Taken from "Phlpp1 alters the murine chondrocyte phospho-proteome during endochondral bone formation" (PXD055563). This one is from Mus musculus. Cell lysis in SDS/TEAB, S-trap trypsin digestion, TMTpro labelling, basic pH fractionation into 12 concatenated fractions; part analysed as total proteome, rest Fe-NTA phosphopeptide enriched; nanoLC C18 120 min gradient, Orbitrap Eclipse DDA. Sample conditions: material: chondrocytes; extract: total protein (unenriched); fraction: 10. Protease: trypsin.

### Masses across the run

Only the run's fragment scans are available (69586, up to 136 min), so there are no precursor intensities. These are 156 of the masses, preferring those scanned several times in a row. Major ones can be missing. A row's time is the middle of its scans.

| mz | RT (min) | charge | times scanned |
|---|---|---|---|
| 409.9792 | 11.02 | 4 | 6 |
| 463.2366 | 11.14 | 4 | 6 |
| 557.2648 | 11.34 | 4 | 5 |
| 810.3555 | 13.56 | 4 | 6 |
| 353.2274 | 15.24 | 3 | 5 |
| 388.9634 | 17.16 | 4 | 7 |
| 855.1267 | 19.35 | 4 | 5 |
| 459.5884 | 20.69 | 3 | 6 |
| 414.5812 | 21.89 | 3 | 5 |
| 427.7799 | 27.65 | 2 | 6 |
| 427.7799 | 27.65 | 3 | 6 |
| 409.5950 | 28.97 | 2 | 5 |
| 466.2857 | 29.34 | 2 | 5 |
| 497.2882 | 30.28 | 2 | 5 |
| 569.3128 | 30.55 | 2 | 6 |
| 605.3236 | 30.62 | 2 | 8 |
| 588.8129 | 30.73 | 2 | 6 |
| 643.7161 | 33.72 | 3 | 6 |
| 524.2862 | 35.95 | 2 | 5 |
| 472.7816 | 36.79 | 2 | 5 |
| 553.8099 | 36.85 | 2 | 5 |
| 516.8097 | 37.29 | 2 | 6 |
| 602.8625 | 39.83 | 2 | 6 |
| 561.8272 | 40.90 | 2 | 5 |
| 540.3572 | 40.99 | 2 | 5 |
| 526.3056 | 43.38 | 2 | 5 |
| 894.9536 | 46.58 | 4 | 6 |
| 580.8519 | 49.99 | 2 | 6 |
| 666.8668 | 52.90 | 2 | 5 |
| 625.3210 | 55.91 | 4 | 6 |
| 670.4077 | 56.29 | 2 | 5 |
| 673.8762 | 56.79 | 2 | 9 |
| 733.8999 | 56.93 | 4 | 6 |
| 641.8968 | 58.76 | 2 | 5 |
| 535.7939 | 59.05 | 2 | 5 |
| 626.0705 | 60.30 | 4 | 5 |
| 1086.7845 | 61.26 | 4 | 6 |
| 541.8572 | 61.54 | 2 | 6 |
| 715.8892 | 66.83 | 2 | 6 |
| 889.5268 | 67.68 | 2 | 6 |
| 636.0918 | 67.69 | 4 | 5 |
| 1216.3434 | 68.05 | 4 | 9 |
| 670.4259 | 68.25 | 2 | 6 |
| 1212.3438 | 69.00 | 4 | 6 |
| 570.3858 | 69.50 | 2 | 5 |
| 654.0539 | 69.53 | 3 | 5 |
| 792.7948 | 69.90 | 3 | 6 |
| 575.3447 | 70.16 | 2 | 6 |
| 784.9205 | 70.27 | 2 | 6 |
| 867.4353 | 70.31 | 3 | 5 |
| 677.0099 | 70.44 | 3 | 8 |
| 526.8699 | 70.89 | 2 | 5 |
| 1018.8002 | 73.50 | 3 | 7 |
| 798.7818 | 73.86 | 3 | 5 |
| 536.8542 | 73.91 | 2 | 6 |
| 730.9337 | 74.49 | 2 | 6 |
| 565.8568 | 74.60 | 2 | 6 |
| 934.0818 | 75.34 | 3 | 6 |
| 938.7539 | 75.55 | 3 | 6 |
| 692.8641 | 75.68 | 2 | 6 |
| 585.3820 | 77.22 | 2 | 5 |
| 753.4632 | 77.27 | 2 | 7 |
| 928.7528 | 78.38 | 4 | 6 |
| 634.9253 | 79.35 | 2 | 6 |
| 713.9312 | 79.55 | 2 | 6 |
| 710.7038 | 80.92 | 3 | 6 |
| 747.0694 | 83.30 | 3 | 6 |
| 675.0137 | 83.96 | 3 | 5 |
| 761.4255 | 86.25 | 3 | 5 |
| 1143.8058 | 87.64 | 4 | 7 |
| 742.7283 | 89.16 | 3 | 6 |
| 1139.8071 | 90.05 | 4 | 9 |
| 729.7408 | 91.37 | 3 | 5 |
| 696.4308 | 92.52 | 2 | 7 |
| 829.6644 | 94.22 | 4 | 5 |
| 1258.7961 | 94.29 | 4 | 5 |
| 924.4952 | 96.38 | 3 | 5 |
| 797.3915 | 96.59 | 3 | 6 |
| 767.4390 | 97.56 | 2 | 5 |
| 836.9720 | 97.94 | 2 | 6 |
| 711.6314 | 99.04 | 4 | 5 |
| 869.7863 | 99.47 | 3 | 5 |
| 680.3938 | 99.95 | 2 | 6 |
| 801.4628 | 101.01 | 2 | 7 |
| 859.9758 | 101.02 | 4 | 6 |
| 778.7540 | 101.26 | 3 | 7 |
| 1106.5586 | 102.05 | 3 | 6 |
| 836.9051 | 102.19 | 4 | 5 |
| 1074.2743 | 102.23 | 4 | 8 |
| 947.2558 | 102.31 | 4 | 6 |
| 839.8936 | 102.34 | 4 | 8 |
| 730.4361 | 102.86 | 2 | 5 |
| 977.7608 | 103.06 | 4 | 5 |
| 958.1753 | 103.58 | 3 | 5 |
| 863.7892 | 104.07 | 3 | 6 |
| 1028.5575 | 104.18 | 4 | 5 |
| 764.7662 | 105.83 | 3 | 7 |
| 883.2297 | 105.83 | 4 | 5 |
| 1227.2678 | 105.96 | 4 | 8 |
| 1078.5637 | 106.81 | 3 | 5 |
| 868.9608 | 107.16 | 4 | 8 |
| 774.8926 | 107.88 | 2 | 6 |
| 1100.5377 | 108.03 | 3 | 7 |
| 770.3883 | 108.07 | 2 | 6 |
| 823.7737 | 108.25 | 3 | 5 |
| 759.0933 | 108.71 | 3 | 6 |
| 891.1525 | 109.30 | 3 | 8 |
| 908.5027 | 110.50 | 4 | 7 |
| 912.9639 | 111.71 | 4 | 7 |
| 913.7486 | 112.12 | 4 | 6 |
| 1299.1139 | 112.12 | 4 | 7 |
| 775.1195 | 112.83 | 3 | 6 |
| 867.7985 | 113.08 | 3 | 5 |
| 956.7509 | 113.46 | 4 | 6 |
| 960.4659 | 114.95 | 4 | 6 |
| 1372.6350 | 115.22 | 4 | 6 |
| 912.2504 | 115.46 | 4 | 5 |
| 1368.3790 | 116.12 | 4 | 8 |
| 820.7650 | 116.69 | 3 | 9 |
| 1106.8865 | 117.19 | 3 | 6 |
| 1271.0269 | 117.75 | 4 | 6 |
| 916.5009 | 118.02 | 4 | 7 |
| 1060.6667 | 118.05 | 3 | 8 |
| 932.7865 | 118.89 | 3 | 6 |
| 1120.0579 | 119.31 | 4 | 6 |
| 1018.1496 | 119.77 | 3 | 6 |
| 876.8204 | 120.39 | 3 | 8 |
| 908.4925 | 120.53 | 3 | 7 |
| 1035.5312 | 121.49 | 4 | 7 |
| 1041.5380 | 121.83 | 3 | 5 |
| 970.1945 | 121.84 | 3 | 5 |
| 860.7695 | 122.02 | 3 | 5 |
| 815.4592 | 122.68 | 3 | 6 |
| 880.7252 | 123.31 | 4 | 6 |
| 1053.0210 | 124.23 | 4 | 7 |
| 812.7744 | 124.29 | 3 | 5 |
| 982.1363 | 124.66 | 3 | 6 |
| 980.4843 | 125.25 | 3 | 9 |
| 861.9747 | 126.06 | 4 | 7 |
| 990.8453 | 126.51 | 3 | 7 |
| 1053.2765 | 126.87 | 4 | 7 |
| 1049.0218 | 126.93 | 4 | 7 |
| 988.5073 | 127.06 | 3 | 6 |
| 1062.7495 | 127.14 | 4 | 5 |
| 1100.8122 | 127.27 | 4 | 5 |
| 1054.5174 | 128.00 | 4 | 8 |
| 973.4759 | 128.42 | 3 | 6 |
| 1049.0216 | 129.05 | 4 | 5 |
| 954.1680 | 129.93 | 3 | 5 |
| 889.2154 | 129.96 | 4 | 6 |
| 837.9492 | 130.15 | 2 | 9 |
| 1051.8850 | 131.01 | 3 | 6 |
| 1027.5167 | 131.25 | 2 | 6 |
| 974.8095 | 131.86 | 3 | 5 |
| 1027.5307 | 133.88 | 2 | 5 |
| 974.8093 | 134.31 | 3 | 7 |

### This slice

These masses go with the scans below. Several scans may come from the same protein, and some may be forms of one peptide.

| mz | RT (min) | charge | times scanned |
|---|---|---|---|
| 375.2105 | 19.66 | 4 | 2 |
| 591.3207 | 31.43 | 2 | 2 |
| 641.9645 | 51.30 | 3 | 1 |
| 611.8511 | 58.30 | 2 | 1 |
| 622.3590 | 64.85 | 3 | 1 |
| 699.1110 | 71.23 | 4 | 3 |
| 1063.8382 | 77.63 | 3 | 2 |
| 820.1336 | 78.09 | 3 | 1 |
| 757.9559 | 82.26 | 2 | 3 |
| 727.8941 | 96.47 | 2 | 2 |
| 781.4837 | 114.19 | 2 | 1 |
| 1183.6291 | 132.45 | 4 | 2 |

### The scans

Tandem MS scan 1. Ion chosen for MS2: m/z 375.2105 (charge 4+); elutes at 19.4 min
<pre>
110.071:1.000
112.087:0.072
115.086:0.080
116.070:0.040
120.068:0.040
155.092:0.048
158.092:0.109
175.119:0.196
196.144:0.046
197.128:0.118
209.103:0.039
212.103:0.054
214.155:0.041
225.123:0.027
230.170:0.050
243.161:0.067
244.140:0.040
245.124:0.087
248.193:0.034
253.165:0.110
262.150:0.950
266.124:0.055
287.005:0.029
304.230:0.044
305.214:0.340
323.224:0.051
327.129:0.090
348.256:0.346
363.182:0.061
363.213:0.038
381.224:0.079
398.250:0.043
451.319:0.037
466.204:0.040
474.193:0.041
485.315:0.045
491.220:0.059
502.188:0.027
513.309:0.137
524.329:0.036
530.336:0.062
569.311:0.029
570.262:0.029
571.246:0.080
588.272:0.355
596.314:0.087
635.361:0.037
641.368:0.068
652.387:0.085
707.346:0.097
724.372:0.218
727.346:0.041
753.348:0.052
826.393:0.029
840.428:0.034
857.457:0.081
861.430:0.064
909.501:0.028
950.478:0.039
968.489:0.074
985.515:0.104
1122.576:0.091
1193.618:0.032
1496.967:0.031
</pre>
First choice: [TMTpro]-AHQLRPNDSR, probability 99%
Source protein: Cell division cycle protein 23 homolog (Cdc23, Q8BGZ4)
Peak labels: 110.071 -> immonium H, 112.087 -> immonium R-NH3, 158.092 -> y1-NH3, 175.119 -> y1, 212.103 -> internal PN, 244.140 -> y2-H2O, 245.124 -> y2-NH3, 262.150 -> y2, 266.124 -> internal HQ, 305.214 -> cleaved tag, 327.129 -> internal PND, 348.256 -> a1, 398.250 -> internal QLR, 474.193 -> y4-NH3, 485.315 -> a2, 491.220 -> y4, 513.309 -> b2, 570.262 -> y5-H2O, 571.246 -> y5-NH3, 588.272 -> y5, 641.368 -> b3, 727.346 -> y6-NH3, 840.428 -> y7-NH3, 857.457 -> y7, 968.489 -> y8-NH3, 985.515 -> y8, 1122.576 -> y9

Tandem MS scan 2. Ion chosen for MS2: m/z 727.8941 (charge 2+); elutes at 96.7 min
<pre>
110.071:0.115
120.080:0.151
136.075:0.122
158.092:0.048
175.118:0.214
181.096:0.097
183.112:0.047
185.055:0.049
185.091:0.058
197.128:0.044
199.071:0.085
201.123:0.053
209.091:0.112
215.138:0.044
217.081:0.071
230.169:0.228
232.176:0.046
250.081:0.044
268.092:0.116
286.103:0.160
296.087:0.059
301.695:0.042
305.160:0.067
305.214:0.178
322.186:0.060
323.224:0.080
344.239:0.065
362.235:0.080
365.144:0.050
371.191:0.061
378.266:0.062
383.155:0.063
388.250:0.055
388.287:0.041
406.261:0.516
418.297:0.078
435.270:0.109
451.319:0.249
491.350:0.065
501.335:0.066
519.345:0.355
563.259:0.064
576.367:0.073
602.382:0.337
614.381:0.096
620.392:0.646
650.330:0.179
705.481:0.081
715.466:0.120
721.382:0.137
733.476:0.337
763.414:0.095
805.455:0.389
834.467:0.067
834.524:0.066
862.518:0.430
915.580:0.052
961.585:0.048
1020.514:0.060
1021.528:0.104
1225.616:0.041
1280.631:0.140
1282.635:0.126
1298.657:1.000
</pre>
First choice: [TMTpro]-ETDLQELFR, probability 99%
Source protein: Eukaryotic translation initiation factor 3 subunit G (Eif3g, Q9Z1D1)
Peak labels: 120.080 -> immonium F, 158.092 -> y1-NH3, 175.118 -> y1, 305.160 -> y2-NH3, 305.214 -> cleaved tag, 322.186 -> y2, 371.191 -> internal LQE, 406.261 -> a1, 435.270 -> y3, 650.330 -> b3, 763.414 -> b4, 805.455 -> y6, 1020.514 -> b6, 1021.528 -> y8

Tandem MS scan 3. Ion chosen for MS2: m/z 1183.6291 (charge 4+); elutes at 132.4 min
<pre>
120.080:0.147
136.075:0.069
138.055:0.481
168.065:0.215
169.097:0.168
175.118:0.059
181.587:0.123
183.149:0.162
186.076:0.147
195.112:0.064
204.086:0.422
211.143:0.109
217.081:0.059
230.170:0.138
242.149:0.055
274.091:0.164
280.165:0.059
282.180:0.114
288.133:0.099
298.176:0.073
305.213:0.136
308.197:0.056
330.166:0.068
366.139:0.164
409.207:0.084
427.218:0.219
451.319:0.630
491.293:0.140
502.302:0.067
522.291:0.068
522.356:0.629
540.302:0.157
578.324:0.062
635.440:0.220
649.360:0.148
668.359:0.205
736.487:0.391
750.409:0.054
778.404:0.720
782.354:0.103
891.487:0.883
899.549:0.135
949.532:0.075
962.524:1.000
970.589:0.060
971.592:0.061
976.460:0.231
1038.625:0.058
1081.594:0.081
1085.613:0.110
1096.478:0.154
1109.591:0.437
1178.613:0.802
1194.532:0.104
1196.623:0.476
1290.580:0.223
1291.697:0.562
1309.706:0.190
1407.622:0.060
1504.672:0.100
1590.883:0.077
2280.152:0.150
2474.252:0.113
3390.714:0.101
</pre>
First choice: [TMTpro]-WSAELAFSLPALPLSELQPPPPLTEEDAQDVDAYTLAK[TMTpro], probability 99%
Source protein: Cell division cycle protein 23 homolog (Cdc23, Q8BGZ4)
Peak labels: 120.080 -> immonium F, 136.075 -> immonium Y, 169.097 -> internal PA, 183.149 -> internal LP-CO, 195.112 -> internal PP, 211.143 -> internal LP, 217.081 -> internal SE, 242.149 -> internal LQ, 280.165 -> internal SLP-H2O, 282.180 -> internal LPA, 298.176 -> internal SLP, 305.213 -> cleaved tag, 308.197 -> internal PPL, 330.166 -> internal LSE, 427.218 -> internal PLSE, 451.319 -> y1, 491.293 -> b1, 502.302 -> internal PPPPL, 522.356 -> y2, 540.302 -> internal PLSEL, 578.324 -> b2, 635.440 -> y3, 649.360 -> b3, 668.359 -> internal PLSELQ, 736.487 -> y4, 750.409 -> a4, 778.404 -> b4, 891.487 -> b5, 899.549 -> y5, 962.524 -> b6, 970.589 -> y6, 971.592 -> y6 isotope, 1081.594 -> a7, 1085.613 -> y7, 1109.591 -> b7, 1178.613 -> b8-H2O, 1196.623 -> b8, 1291.697 -> b9-H2O, 1309.706 -> b9, 1590.883 -> b12, 2280.152 -> y18, 2474.252 -> y20

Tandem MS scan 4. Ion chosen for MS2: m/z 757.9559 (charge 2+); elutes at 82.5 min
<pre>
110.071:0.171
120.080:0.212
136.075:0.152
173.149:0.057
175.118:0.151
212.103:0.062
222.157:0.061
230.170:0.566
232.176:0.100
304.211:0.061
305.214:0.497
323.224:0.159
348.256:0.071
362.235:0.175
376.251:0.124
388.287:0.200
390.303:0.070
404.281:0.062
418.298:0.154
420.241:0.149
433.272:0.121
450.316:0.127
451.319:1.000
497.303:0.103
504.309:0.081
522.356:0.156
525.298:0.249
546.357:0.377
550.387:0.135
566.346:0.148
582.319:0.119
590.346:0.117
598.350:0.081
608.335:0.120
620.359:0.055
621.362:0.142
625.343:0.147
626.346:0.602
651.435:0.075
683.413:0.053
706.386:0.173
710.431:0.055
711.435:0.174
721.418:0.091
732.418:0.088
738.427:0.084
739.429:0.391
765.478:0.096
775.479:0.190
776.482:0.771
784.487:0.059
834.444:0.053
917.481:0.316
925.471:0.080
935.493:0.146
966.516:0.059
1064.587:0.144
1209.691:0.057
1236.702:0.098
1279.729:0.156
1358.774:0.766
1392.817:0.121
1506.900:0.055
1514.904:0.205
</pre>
First choice: [TMTpro]-GYTIPIDK[TMTpro], probability 50% or [TMTpro]-GYTIPLDK[TMTpro], probability 50%
Source protein: SNW domain-containing protein 1 (Snw1, Q9CSN1)
Peak labels for the first candidate: 136.075 -> immonium Y, 305.214 -> cleaved tag, 362.235 -> b1, 451.319 -> y1, 497.303 -> a2, 525.298 -> b2, 566.346 -> y2, 598.350 -> a3, 608.335 -> b3-H2O, 626.346 -> b3, 711.435 -> a4, 721.418 -> b4-H2O, 739.429 -> b4, 776.482 -> y4, 1064.587 -> b7, 1514.904 -> prec

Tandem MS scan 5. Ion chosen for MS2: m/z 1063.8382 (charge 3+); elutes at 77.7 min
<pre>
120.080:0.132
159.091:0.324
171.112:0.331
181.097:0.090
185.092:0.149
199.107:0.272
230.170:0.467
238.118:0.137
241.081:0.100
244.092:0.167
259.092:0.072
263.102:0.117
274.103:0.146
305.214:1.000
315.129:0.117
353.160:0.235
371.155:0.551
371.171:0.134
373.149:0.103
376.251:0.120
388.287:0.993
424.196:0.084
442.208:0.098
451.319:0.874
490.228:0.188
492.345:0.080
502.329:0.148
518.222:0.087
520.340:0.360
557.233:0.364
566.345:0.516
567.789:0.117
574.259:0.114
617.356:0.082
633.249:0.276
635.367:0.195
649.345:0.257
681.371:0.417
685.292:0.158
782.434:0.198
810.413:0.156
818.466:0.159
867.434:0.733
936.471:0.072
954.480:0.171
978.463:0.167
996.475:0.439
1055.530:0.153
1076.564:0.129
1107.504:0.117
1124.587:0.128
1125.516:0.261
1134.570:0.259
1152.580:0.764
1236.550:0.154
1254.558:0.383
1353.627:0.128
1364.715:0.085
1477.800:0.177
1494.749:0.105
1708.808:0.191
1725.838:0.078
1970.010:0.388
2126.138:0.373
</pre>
First choice: PTGDFDSK[TMTpro]PSWADQVEEEGEDDK[TMTpro], probability 99%
Source protein: Eukaryotic translation initiation factor 3 subunit G (Eif3g, Q9Z1D1)
Peak labels: 120.080 -> immonium F, 159.091 -> immonium W, 171.112 -> a2, 181.097 -> b2-H2O, 185.092 -> internal PS, 199.107 -> b2, 238.118 -> b3-H2O, 241.081 -> internal EE-H2O, 244.092 -> internal DQ, 259.092 -> internal EE, 263.102 -> internal DF, 274.103 -> internal TGD, 305.214 -> cleaved tag, 315.129 -> internal ADQ, 353.160 -> internal PSW-H2O, 371.155 -> b4, 371.171 -> internal PSW, 373.149 -> internal WAD, 442.208 -> internal PSWA, 451.319 -> y1, 490.228 -> y6-NH3++, 492.345 -> internal SK[TMTpro]-CO, 502.329 -> internal SK[TMTpro]-H2O, 518.222 -> b5, 520.340 -> internal SK[TMTpro], 557.233 -> internal PSWAD, 566.345 -> y2, 567.789 -> b8-H2O++, 617.356 -> internal DSK[TMTpro]-H2O, 633.249 -> b6, 635.367 -> internal DSK[TMTpro], 681.371 -> y3, 685.292 -> internal PSWADQ, 782.434 -> internal FDSK[TMTpro], 810.413 -> y4, 867.434 -> y5, 978.463 -> y6-H2O, 996.475 -> y6, 1107.504 -> y7-H2O, 1124.587 -> a8, 1125.516 -> y7, 1134.570 -> b8-H2O, 1152.580 -> b8, 1236.550 -> y8-H2O, 1254.558 -> y8, 1353.627 -> y9, 1708.808 -> b13

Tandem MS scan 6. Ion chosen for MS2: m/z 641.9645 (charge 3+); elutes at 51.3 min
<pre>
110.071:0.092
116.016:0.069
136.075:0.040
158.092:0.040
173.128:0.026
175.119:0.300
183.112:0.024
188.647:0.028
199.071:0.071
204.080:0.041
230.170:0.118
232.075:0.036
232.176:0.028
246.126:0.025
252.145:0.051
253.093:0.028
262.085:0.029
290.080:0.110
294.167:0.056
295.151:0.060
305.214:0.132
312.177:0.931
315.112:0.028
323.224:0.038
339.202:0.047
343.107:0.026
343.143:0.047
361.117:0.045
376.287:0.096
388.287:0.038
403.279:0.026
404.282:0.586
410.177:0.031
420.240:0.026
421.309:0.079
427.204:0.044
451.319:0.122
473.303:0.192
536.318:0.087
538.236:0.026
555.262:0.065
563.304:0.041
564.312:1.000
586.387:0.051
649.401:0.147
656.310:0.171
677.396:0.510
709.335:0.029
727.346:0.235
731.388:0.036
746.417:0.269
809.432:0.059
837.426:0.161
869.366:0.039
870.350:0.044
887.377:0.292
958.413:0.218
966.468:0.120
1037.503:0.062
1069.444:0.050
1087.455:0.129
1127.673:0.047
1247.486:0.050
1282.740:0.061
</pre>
First choice: [TMTpro]-VC[Carbamidomethyl]LC[Carbamidomethyl]EAC[Carbamidomethyl]ATQDHR, probability 99%
Source protein: E3 ubiquitin-protein ligase TRIM47 (Trim47, Q8C0E3)
Peak labels: 110.071 -> immonium H, 158.092 -> y1-NH3, 175.119 -> y1, 204.080 -> internal AC[Carbamidomethyl]-CO, 232.075 -> internal AC[Carbamidomethyl], 253.093 -> internal DH, 262.085 -> internal C[Carbamidomethyl]E-CO, 290.080 -> internal C[Carbamidomethyl]E, 294.167 -> y2-H2O, 295.151 -> y2-NH3, 305.214 -> cleaved tag, 312.177 -> y2, 343.107 -> internal C[Carbamidomethyl]EA-H2O, 361.117 -> internal C[Carbamidomethyl]EA, 376.287 -> a1, 404.282 -> b1, 410.177 -> y3-NH3, 427.204 -> y3, 536.318 -> a2, 538.236 -> y4-NH3, 555.262 -> y4, 564.312 -> b2, 649.401 -> a3, 656.310 -> y5, 677.396 -> b3, 709.335 -> y6-H2O, 727.346 -> y6, 809.432 -> a4, 837.426 -> b4, 869.366 -> y7-H2O, 870.350 -> y7-NH3, 887.377 -> y7, 958.413 -> y8, 966.468 -> b5, 1037.503 -> b6, 1069.444 -> y9-H2O, 1087.455 -> y9, 1247.486 -> y10

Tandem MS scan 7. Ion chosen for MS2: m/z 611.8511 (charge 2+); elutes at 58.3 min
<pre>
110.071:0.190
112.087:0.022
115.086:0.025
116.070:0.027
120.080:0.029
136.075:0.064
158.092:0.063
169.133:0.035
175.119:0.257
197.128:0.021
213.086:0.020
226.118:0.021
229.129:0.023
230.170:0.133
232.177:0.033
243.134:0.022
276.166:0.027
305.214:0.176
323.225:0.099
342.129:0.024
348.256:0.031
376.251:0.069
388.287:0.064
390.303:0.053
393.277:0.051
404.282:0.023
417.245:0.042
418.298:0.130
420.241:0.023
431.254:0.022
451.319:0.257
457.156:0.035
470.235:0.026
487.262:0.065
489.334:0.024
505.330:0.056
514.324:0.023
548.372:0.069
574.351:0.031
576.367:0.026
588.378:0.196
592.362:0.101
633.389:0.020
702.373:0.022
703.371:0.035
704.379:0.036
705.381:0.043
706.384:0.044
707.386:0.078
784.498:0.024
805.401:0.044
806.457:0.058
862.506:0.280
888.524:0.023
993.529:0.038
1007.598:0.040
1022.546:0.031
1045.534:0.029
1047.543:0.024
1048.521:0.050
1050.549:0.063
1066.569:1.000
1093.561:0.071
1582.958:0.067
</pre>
First choice: [TMTpro]-LASTELER, probability 95%
Source protein: Transcription factor JunB (Junb, P09450)
Peak labels: 112.087 -> immonium R-NH3, 158.092 -> y1-NH3, 175.119 -> y1, 305.214 -> cleaved tag, 390.303 -> a1, 417.245 -> y3, 418.298 -> b1, 489.334 -> b2, 548.372 -> a3, 576.367 -> b3, 805.401 -> y7, 806.457 -> b5

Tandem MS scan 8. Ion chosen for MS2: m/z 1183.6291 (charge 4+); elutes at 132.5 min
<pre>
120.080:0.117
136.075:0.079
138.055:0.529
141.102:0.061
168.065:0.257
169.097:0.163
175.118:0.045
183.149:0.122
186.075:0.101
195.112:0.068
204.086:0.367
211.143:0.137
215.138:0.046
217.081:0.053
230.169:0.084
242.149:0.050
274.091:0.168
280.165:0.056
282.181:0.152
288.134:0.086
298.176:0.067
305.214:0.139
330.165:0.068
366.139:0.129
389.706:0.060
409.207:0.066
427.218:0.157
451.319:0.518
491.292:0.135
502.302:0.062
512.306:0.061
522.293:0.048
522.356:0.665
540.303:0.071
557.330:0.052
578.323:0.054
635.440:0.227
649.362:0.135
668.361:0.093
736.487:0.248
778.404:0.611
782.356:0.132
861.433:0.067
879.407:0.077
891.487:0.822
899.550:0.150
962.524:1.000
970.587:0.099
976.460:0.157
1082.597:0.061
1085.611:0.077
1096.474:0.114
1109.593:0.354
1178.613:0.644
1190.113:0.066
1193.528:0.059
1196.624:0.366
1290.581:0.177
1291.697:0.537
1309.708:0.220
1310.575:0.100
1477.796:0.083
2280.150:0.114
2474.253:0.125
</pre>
Same precursor as scan 3 and at about the same time. Shared peaks include that scan's y2, y3, y4, y5, y6, y7, y18 and y20.
First choice: [TMTpro]-WSAELAFSLPALPLSELQPPPPLTEEDAQDVDAYTLAK[TMTpro], probability 99%
Source protein: Cell division cycle protein 23 homolog (Cdc23, Q8BGZ4)
Peak labels: 120.080 -> immonium F, 136.075 -> immonium Y, 141.102 -> internal PA-CO, 169.097 -> internal PA, 183.149 -> internal LP-CO, 195.112 -> internal PP, 211.143 -> internal LP, 215.138 -> internal LT, 217.081 -> internal SE, 242.149 -> internal LQ, 280.165 -> internal SLP-H2O, 282.181 -> internal LPA, 298.176 -> internal SLP, 305.214 -> cleaved tag, 330.165 -> internal LSE, 427.218 -> internal PLSE, 451.319 -> y1, 491.292 -> b1, 502.302 -> internal PPPPL, 522.356 -> y2, 540.303 -> internal PLSEL, 578.323 -> b2, 635.440 -> y3, 649.362 -> b3, 668.361 -> internal PLSELQ, 736.487 -> y4, 778.404 -> b4, 891.487 -> b5, 899.550 -> y5, 962.524 -> b6, 970.587 -> y6, 1085.611 -> y7, 1109.593 -> b7, 1178.613 -> b8-H2O, 1196.624 -> b8, 1291.697 -> b9-H2O, 1309.708 -> b9, 1477.796 -> b11, 2280.150 -> y18, 2474.253 -> y20

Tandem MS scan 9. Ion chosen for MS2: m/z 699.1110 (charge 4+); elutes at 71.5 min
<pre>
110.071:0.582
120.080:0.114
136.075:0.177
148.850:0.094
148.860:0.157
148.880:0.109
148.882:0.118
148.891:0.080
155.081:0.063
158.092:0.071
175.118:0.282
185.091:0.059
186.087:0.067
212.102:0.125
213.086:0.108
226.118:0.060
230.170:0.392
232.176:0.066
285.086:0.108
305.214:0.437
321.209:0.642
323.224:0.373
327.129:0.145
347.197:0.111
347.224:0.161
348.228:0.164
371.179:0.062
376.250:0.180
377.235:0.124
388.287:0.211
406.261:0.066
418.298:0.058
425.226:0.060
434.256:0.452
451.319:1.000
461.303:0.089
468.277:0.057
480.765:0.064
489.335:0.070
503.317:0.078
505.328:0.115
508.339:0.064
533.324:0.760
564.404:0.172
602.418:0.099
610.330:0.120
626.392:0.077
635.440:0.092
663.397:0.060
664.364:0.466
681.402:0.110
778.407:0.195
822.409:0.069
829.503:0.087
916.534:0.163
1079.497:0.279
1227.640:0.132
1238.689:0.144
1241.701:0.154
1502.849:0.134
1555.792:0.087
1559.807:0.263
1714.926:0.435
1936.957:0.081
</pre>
First choice: [TMTpro]-EVMNADDPDLQRPDEEAIK[TMTpro], probability 99%
Source protein: SNW domain-containing protein 1 (Snw1, Q9CSN1)
Peak labels: 305.214 -> cleaved tag, 406.261 -> a1, 434.256 -> b1, 451.319 -> y1, 505.328 -> a2, 533.324 -> b2, 564.404 -> y2, 610.330 -> internal PDLQR, 635.440 -> y3, 664.364 -> b3, 778.407 -> b4, 1079.497 -> b7, 1502.849 -> y10, 1714.926 -> y12

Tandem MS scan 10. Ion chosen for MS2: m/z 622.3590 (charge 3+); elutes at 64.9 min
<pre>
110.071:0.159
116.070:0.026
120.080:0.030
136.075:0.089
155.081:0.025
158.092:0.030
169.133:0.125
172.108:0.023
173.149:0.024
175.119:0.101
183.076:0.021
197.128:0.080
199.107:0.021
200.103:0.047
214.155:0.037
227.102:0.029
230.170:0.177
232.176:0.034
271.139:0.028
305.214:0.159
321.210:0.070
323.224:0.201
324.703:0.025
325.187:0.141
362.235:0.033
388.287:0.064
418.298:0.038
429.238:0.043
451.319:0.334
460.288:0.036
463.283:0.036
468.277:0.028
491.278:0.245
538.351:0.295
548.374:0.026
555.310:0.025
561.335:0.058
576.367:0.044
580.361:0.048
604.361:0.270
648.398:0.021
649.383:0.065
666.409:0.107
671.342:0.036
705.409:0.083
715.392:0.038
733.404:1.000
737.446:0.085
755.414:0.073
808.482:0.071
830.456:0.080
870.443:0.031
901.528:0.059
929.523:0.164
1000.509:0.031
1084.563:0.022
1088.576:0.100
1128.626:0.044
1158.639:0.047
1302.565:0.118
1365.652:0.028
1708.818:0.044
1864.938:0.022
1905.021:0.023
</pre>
First choice: [TMTpro]-GELEPVQAAQSK[TMTpro], probability 99%
Source protein: Eukaryotic translation initiation factor 3 subunit G (Eif3g, Q9Z1D1)
Peak labels: 169.133 -> internal PV-CO, 172.108 -> internal QA-CO, 197.128 -> internal PV, 199.107 -> internal EP-CO, 200.103 -> internal QA, 227.102 -> internal EP, 271.139 -> internal QAA, 305.214 -> cleaved tag, 324.703 -> y3-H2O++, 325.187 -> internal PVQ, 362.235 -> b1, 451.319 -> y1, 463.283 -> a2, 491.278 -> b2, 538.351 -> y2, 576.367 -> a3, 604.361 -> b3, 648.398 -> y3-H2O, 649.383 -> y3-NH3, 666.409 -> y3, 705.409 -> a4, 715.392 -> b4-H2O, 733.404 -> b4, 737.446 -> y4, 808.482 -> y5, 830.456 -> b5, 901.528 -> a6, 929.523 -> b6, 1128.626 -> b8

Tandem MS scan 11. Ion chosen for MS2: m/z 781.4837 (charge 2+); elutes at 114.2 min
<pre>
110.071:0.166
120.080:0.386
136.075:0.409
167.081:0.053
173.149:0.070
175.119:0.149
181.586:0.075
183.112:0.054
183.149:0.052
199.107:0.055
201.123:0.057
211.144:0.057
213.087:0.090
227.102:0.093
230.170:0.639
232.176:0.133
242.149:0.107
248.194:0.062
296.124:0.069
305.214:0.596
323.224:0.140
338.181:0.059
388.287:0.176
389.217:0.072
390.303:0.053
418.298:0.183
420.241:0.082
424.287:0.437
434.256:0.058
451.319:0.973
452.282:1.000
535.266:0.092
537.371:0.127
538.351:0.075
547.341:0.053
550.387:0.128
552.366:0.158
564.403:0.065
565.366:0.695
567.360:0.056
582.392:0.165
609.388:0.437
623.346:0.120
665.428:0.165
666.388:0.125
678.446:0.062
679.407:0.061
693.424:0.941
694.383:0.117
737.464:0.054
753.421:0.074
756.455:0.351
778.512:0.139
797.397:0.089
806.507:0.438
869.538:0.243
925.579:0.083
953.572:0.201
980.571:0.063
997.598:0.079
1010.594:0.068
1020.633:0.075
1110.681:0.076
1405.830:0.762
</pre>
First choice: [TMTpro]-FLQLFGTK[TMTpro], probability 99%
Source protein: E3 ubiquitin-protein ligase TRIM47 (Trim47, Q8C0E3)
Peak labels: 120.080 -> immonium F, 242.149 -> internal LQ, 305.214 -> cleaved tag, 389.217 -> internal QLF, 424.287 -> a1, 451.319 -> y1, 452.282 -> b1, 537.371 -> a2, 552.366 -> y2, 565.366 -> b2, 609.388 -> y3, 665.428 -> a3, 693.424 -> b3, 756.455 -> y4, 778.512 -> a4, 806.507 -> b4, 869.538 -> y5, 925.579 -> a5, 953.572 -> b5, 980.571 -> y6-NH3, 997.598 -> y6, 1010.594 -> b6, 1110.681 -> y7

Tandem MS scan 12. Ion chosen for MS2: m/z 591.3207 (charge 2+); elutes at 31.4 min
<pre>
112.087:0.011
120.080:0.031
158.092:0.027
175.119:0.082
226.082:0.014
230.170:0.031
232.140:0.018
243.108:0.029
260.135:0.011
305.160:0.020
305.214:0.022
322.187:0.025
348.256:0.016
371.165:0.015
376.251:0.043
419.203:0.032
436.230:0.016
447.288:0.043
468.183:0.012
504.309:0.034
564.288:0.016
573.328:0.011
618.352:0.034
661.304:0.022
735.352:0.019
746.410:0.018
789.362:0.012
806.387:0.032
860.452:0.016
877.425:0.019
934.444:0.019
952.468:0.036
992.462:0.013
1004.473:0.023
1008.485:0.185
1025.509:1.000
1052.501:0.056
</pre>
First choice: [TMTpro]-AAGNQNFR, probability 99%
Source protein: Mitochondrial import receptor subunit TOM34 (Tomm34, Q9CYG7)
Peak labels: 112.087 -> immonium R-NH3, 120.080 -> immonium F, 158.092 -> y1-NH3, 175.119 -> y1, 243.108 -> internal AGN, 305.160 -> y2-NH3, 305.214 -> cleaved tag, 322.187 -> y2, 348.256 -> a1, 371.165 -> internal AGNQ, 376.251 -> b1, 419.203 -> y3-NH3, 436.230 -> y3, 447.288 -> b2, 504.309 -> b3, 564.288 -> y4, 618.352 -> b4, 661.304 -> y5-NH3, 735.352 -> y6, 746.410 -> b5, 789.362 -> y7-NH3, 806.387 -> y7, 860.452 -> b6

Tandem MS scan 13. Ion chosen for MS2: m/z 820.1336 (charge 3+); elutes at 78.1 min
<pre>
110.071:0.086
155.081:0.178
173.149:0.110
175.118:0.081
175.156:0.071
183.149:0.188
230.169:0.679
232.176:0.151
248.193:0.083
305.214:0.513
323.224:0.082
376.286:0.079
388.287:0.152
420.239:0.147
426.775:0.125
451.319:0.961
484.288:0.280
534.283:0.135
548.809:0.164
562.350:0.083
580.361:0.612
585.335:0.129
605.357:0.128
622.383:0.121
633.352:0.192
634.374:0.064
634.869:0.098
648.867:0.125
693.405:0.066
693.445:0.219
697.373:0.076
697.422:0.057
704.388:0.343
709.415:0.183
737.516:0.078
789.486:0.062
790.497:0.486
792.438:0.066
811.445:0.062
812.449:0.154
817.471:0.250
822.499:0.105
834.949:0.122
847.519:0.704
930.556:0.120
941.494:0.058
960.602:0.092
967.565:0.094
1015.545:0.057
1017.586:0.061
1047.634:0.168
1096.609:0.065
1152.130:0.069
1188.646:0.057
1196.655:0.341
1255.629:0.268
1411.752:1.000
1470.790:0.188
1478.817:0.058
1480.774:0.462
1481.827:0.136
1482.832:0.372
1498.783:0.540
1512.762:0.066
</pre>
First choice: [TMTpro]-K[TMTpro]DDETVDSLGPLEK[TMTpro], probability 99%
Source protein: Cell division cycle protein 23 homolog (Cdc23, Q8BGZ4)
Peak labels: 155.081 -> internal GP, 305.214 -> cleaved tag, 426.775 -> b2++, 451.319 -> y1, 484.288 -> b3++, 548.809 -> b4++, 562.350 -> y2-H2O, 580.361 -> y2, 648.867 -> b6++, 693.445 -> y3, 697.373 -> b7-H2O++, 737.516 -> b1, 790.497 -> y4, 834.949 -> b10++, 847.519 -> y5, 960.602 -> y6, 967.565 -> b3, 1047.634 -> y7, 1096.609 -> b4, 1411.752 -> b7, 1470.790 -> a8, 1480.774 -> b8-H2O, 1498.783 -> b8

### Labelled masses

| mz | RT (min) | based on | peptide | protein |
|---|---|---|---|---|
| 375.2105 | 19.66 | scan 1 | [TMTpro]-AHQLRPNDSR | Cdc23 |
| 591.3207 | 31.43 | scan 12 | [TMTpro]-AAGNQNFR | Tomm34 |
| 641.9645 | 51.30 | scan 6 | [TMTpro]-VC[Carbamidomethyl]LC[Carbamidomethyl]EAC[Carbamidomethyl]ATQDHR | Trim47 |
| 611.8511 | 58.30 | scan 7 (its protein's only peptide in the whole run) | [TMTpro]-LASTELER | Junb (rests on one peptide) |
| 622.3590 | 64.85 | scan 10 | [TMTpro]-GELEPVQAAQSK[TMTpro] | Eif3g |
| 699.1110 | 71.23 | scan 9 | [TMTpro]-EVMNADDPDLQRPDEEAIK[TMTpro] | Snw1 |
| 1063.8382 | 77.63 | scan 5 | PTGDFDSK[TMTpro]PSWADQVEEEGEDDK[TMTpro] | Eif3g |
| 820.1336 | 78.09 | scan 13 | [TMTpro]-K[TMTpro]DDETVDSLGPLEK[TMTpro] | Cdc23 |
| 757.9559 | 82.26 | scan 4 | [TMTpro]-GYTIPIDK[TMTpro] (I or L uncertain) | Snw1 |
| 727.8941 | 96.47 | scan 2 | [TMTpro]-ETDLQELFR | Eif3g |
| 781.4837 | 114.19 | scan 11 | [TMTpro]-FLQLFGTK[TMTpro] | Trim47 |
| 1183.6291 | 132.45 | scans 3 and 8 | [TMTpro]-WSAELAFSLPALPLSELQPPPPLTEEDAQDVDAYTLAK[TMTpro] | Cdc23 |

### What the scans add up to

- Scans 1, 3, 8 and 13: 3 peptides of Cell division cycle protein 23 homolog (Cdc23, Q8BGZ4). These scans cover residues 54-91, 130-143 and 425-434 of its 597 residues.
- Scans 2, 5 and 10: 3 peptides of Eukaryotic translation initiation factor 3 subunit G (Eif3g, Q9Z1D1). These scans cover residues 2-24, 198-209 and 252-260 of its 320 residues.
- Scans 4 and 9: 2 peptides of SNW domain-containing protein 1 (Snw1, Q9CSN1). These scans cover residues 123-141 and 259-266 of its 536 residues.
- Scans 6 and 11: 2 peptides of E3 ubiquitin-protein ligase TRIM47 (Trim47, Q8C0E3). These scans cover residues 202-214 and 443-450 of its 641 residues.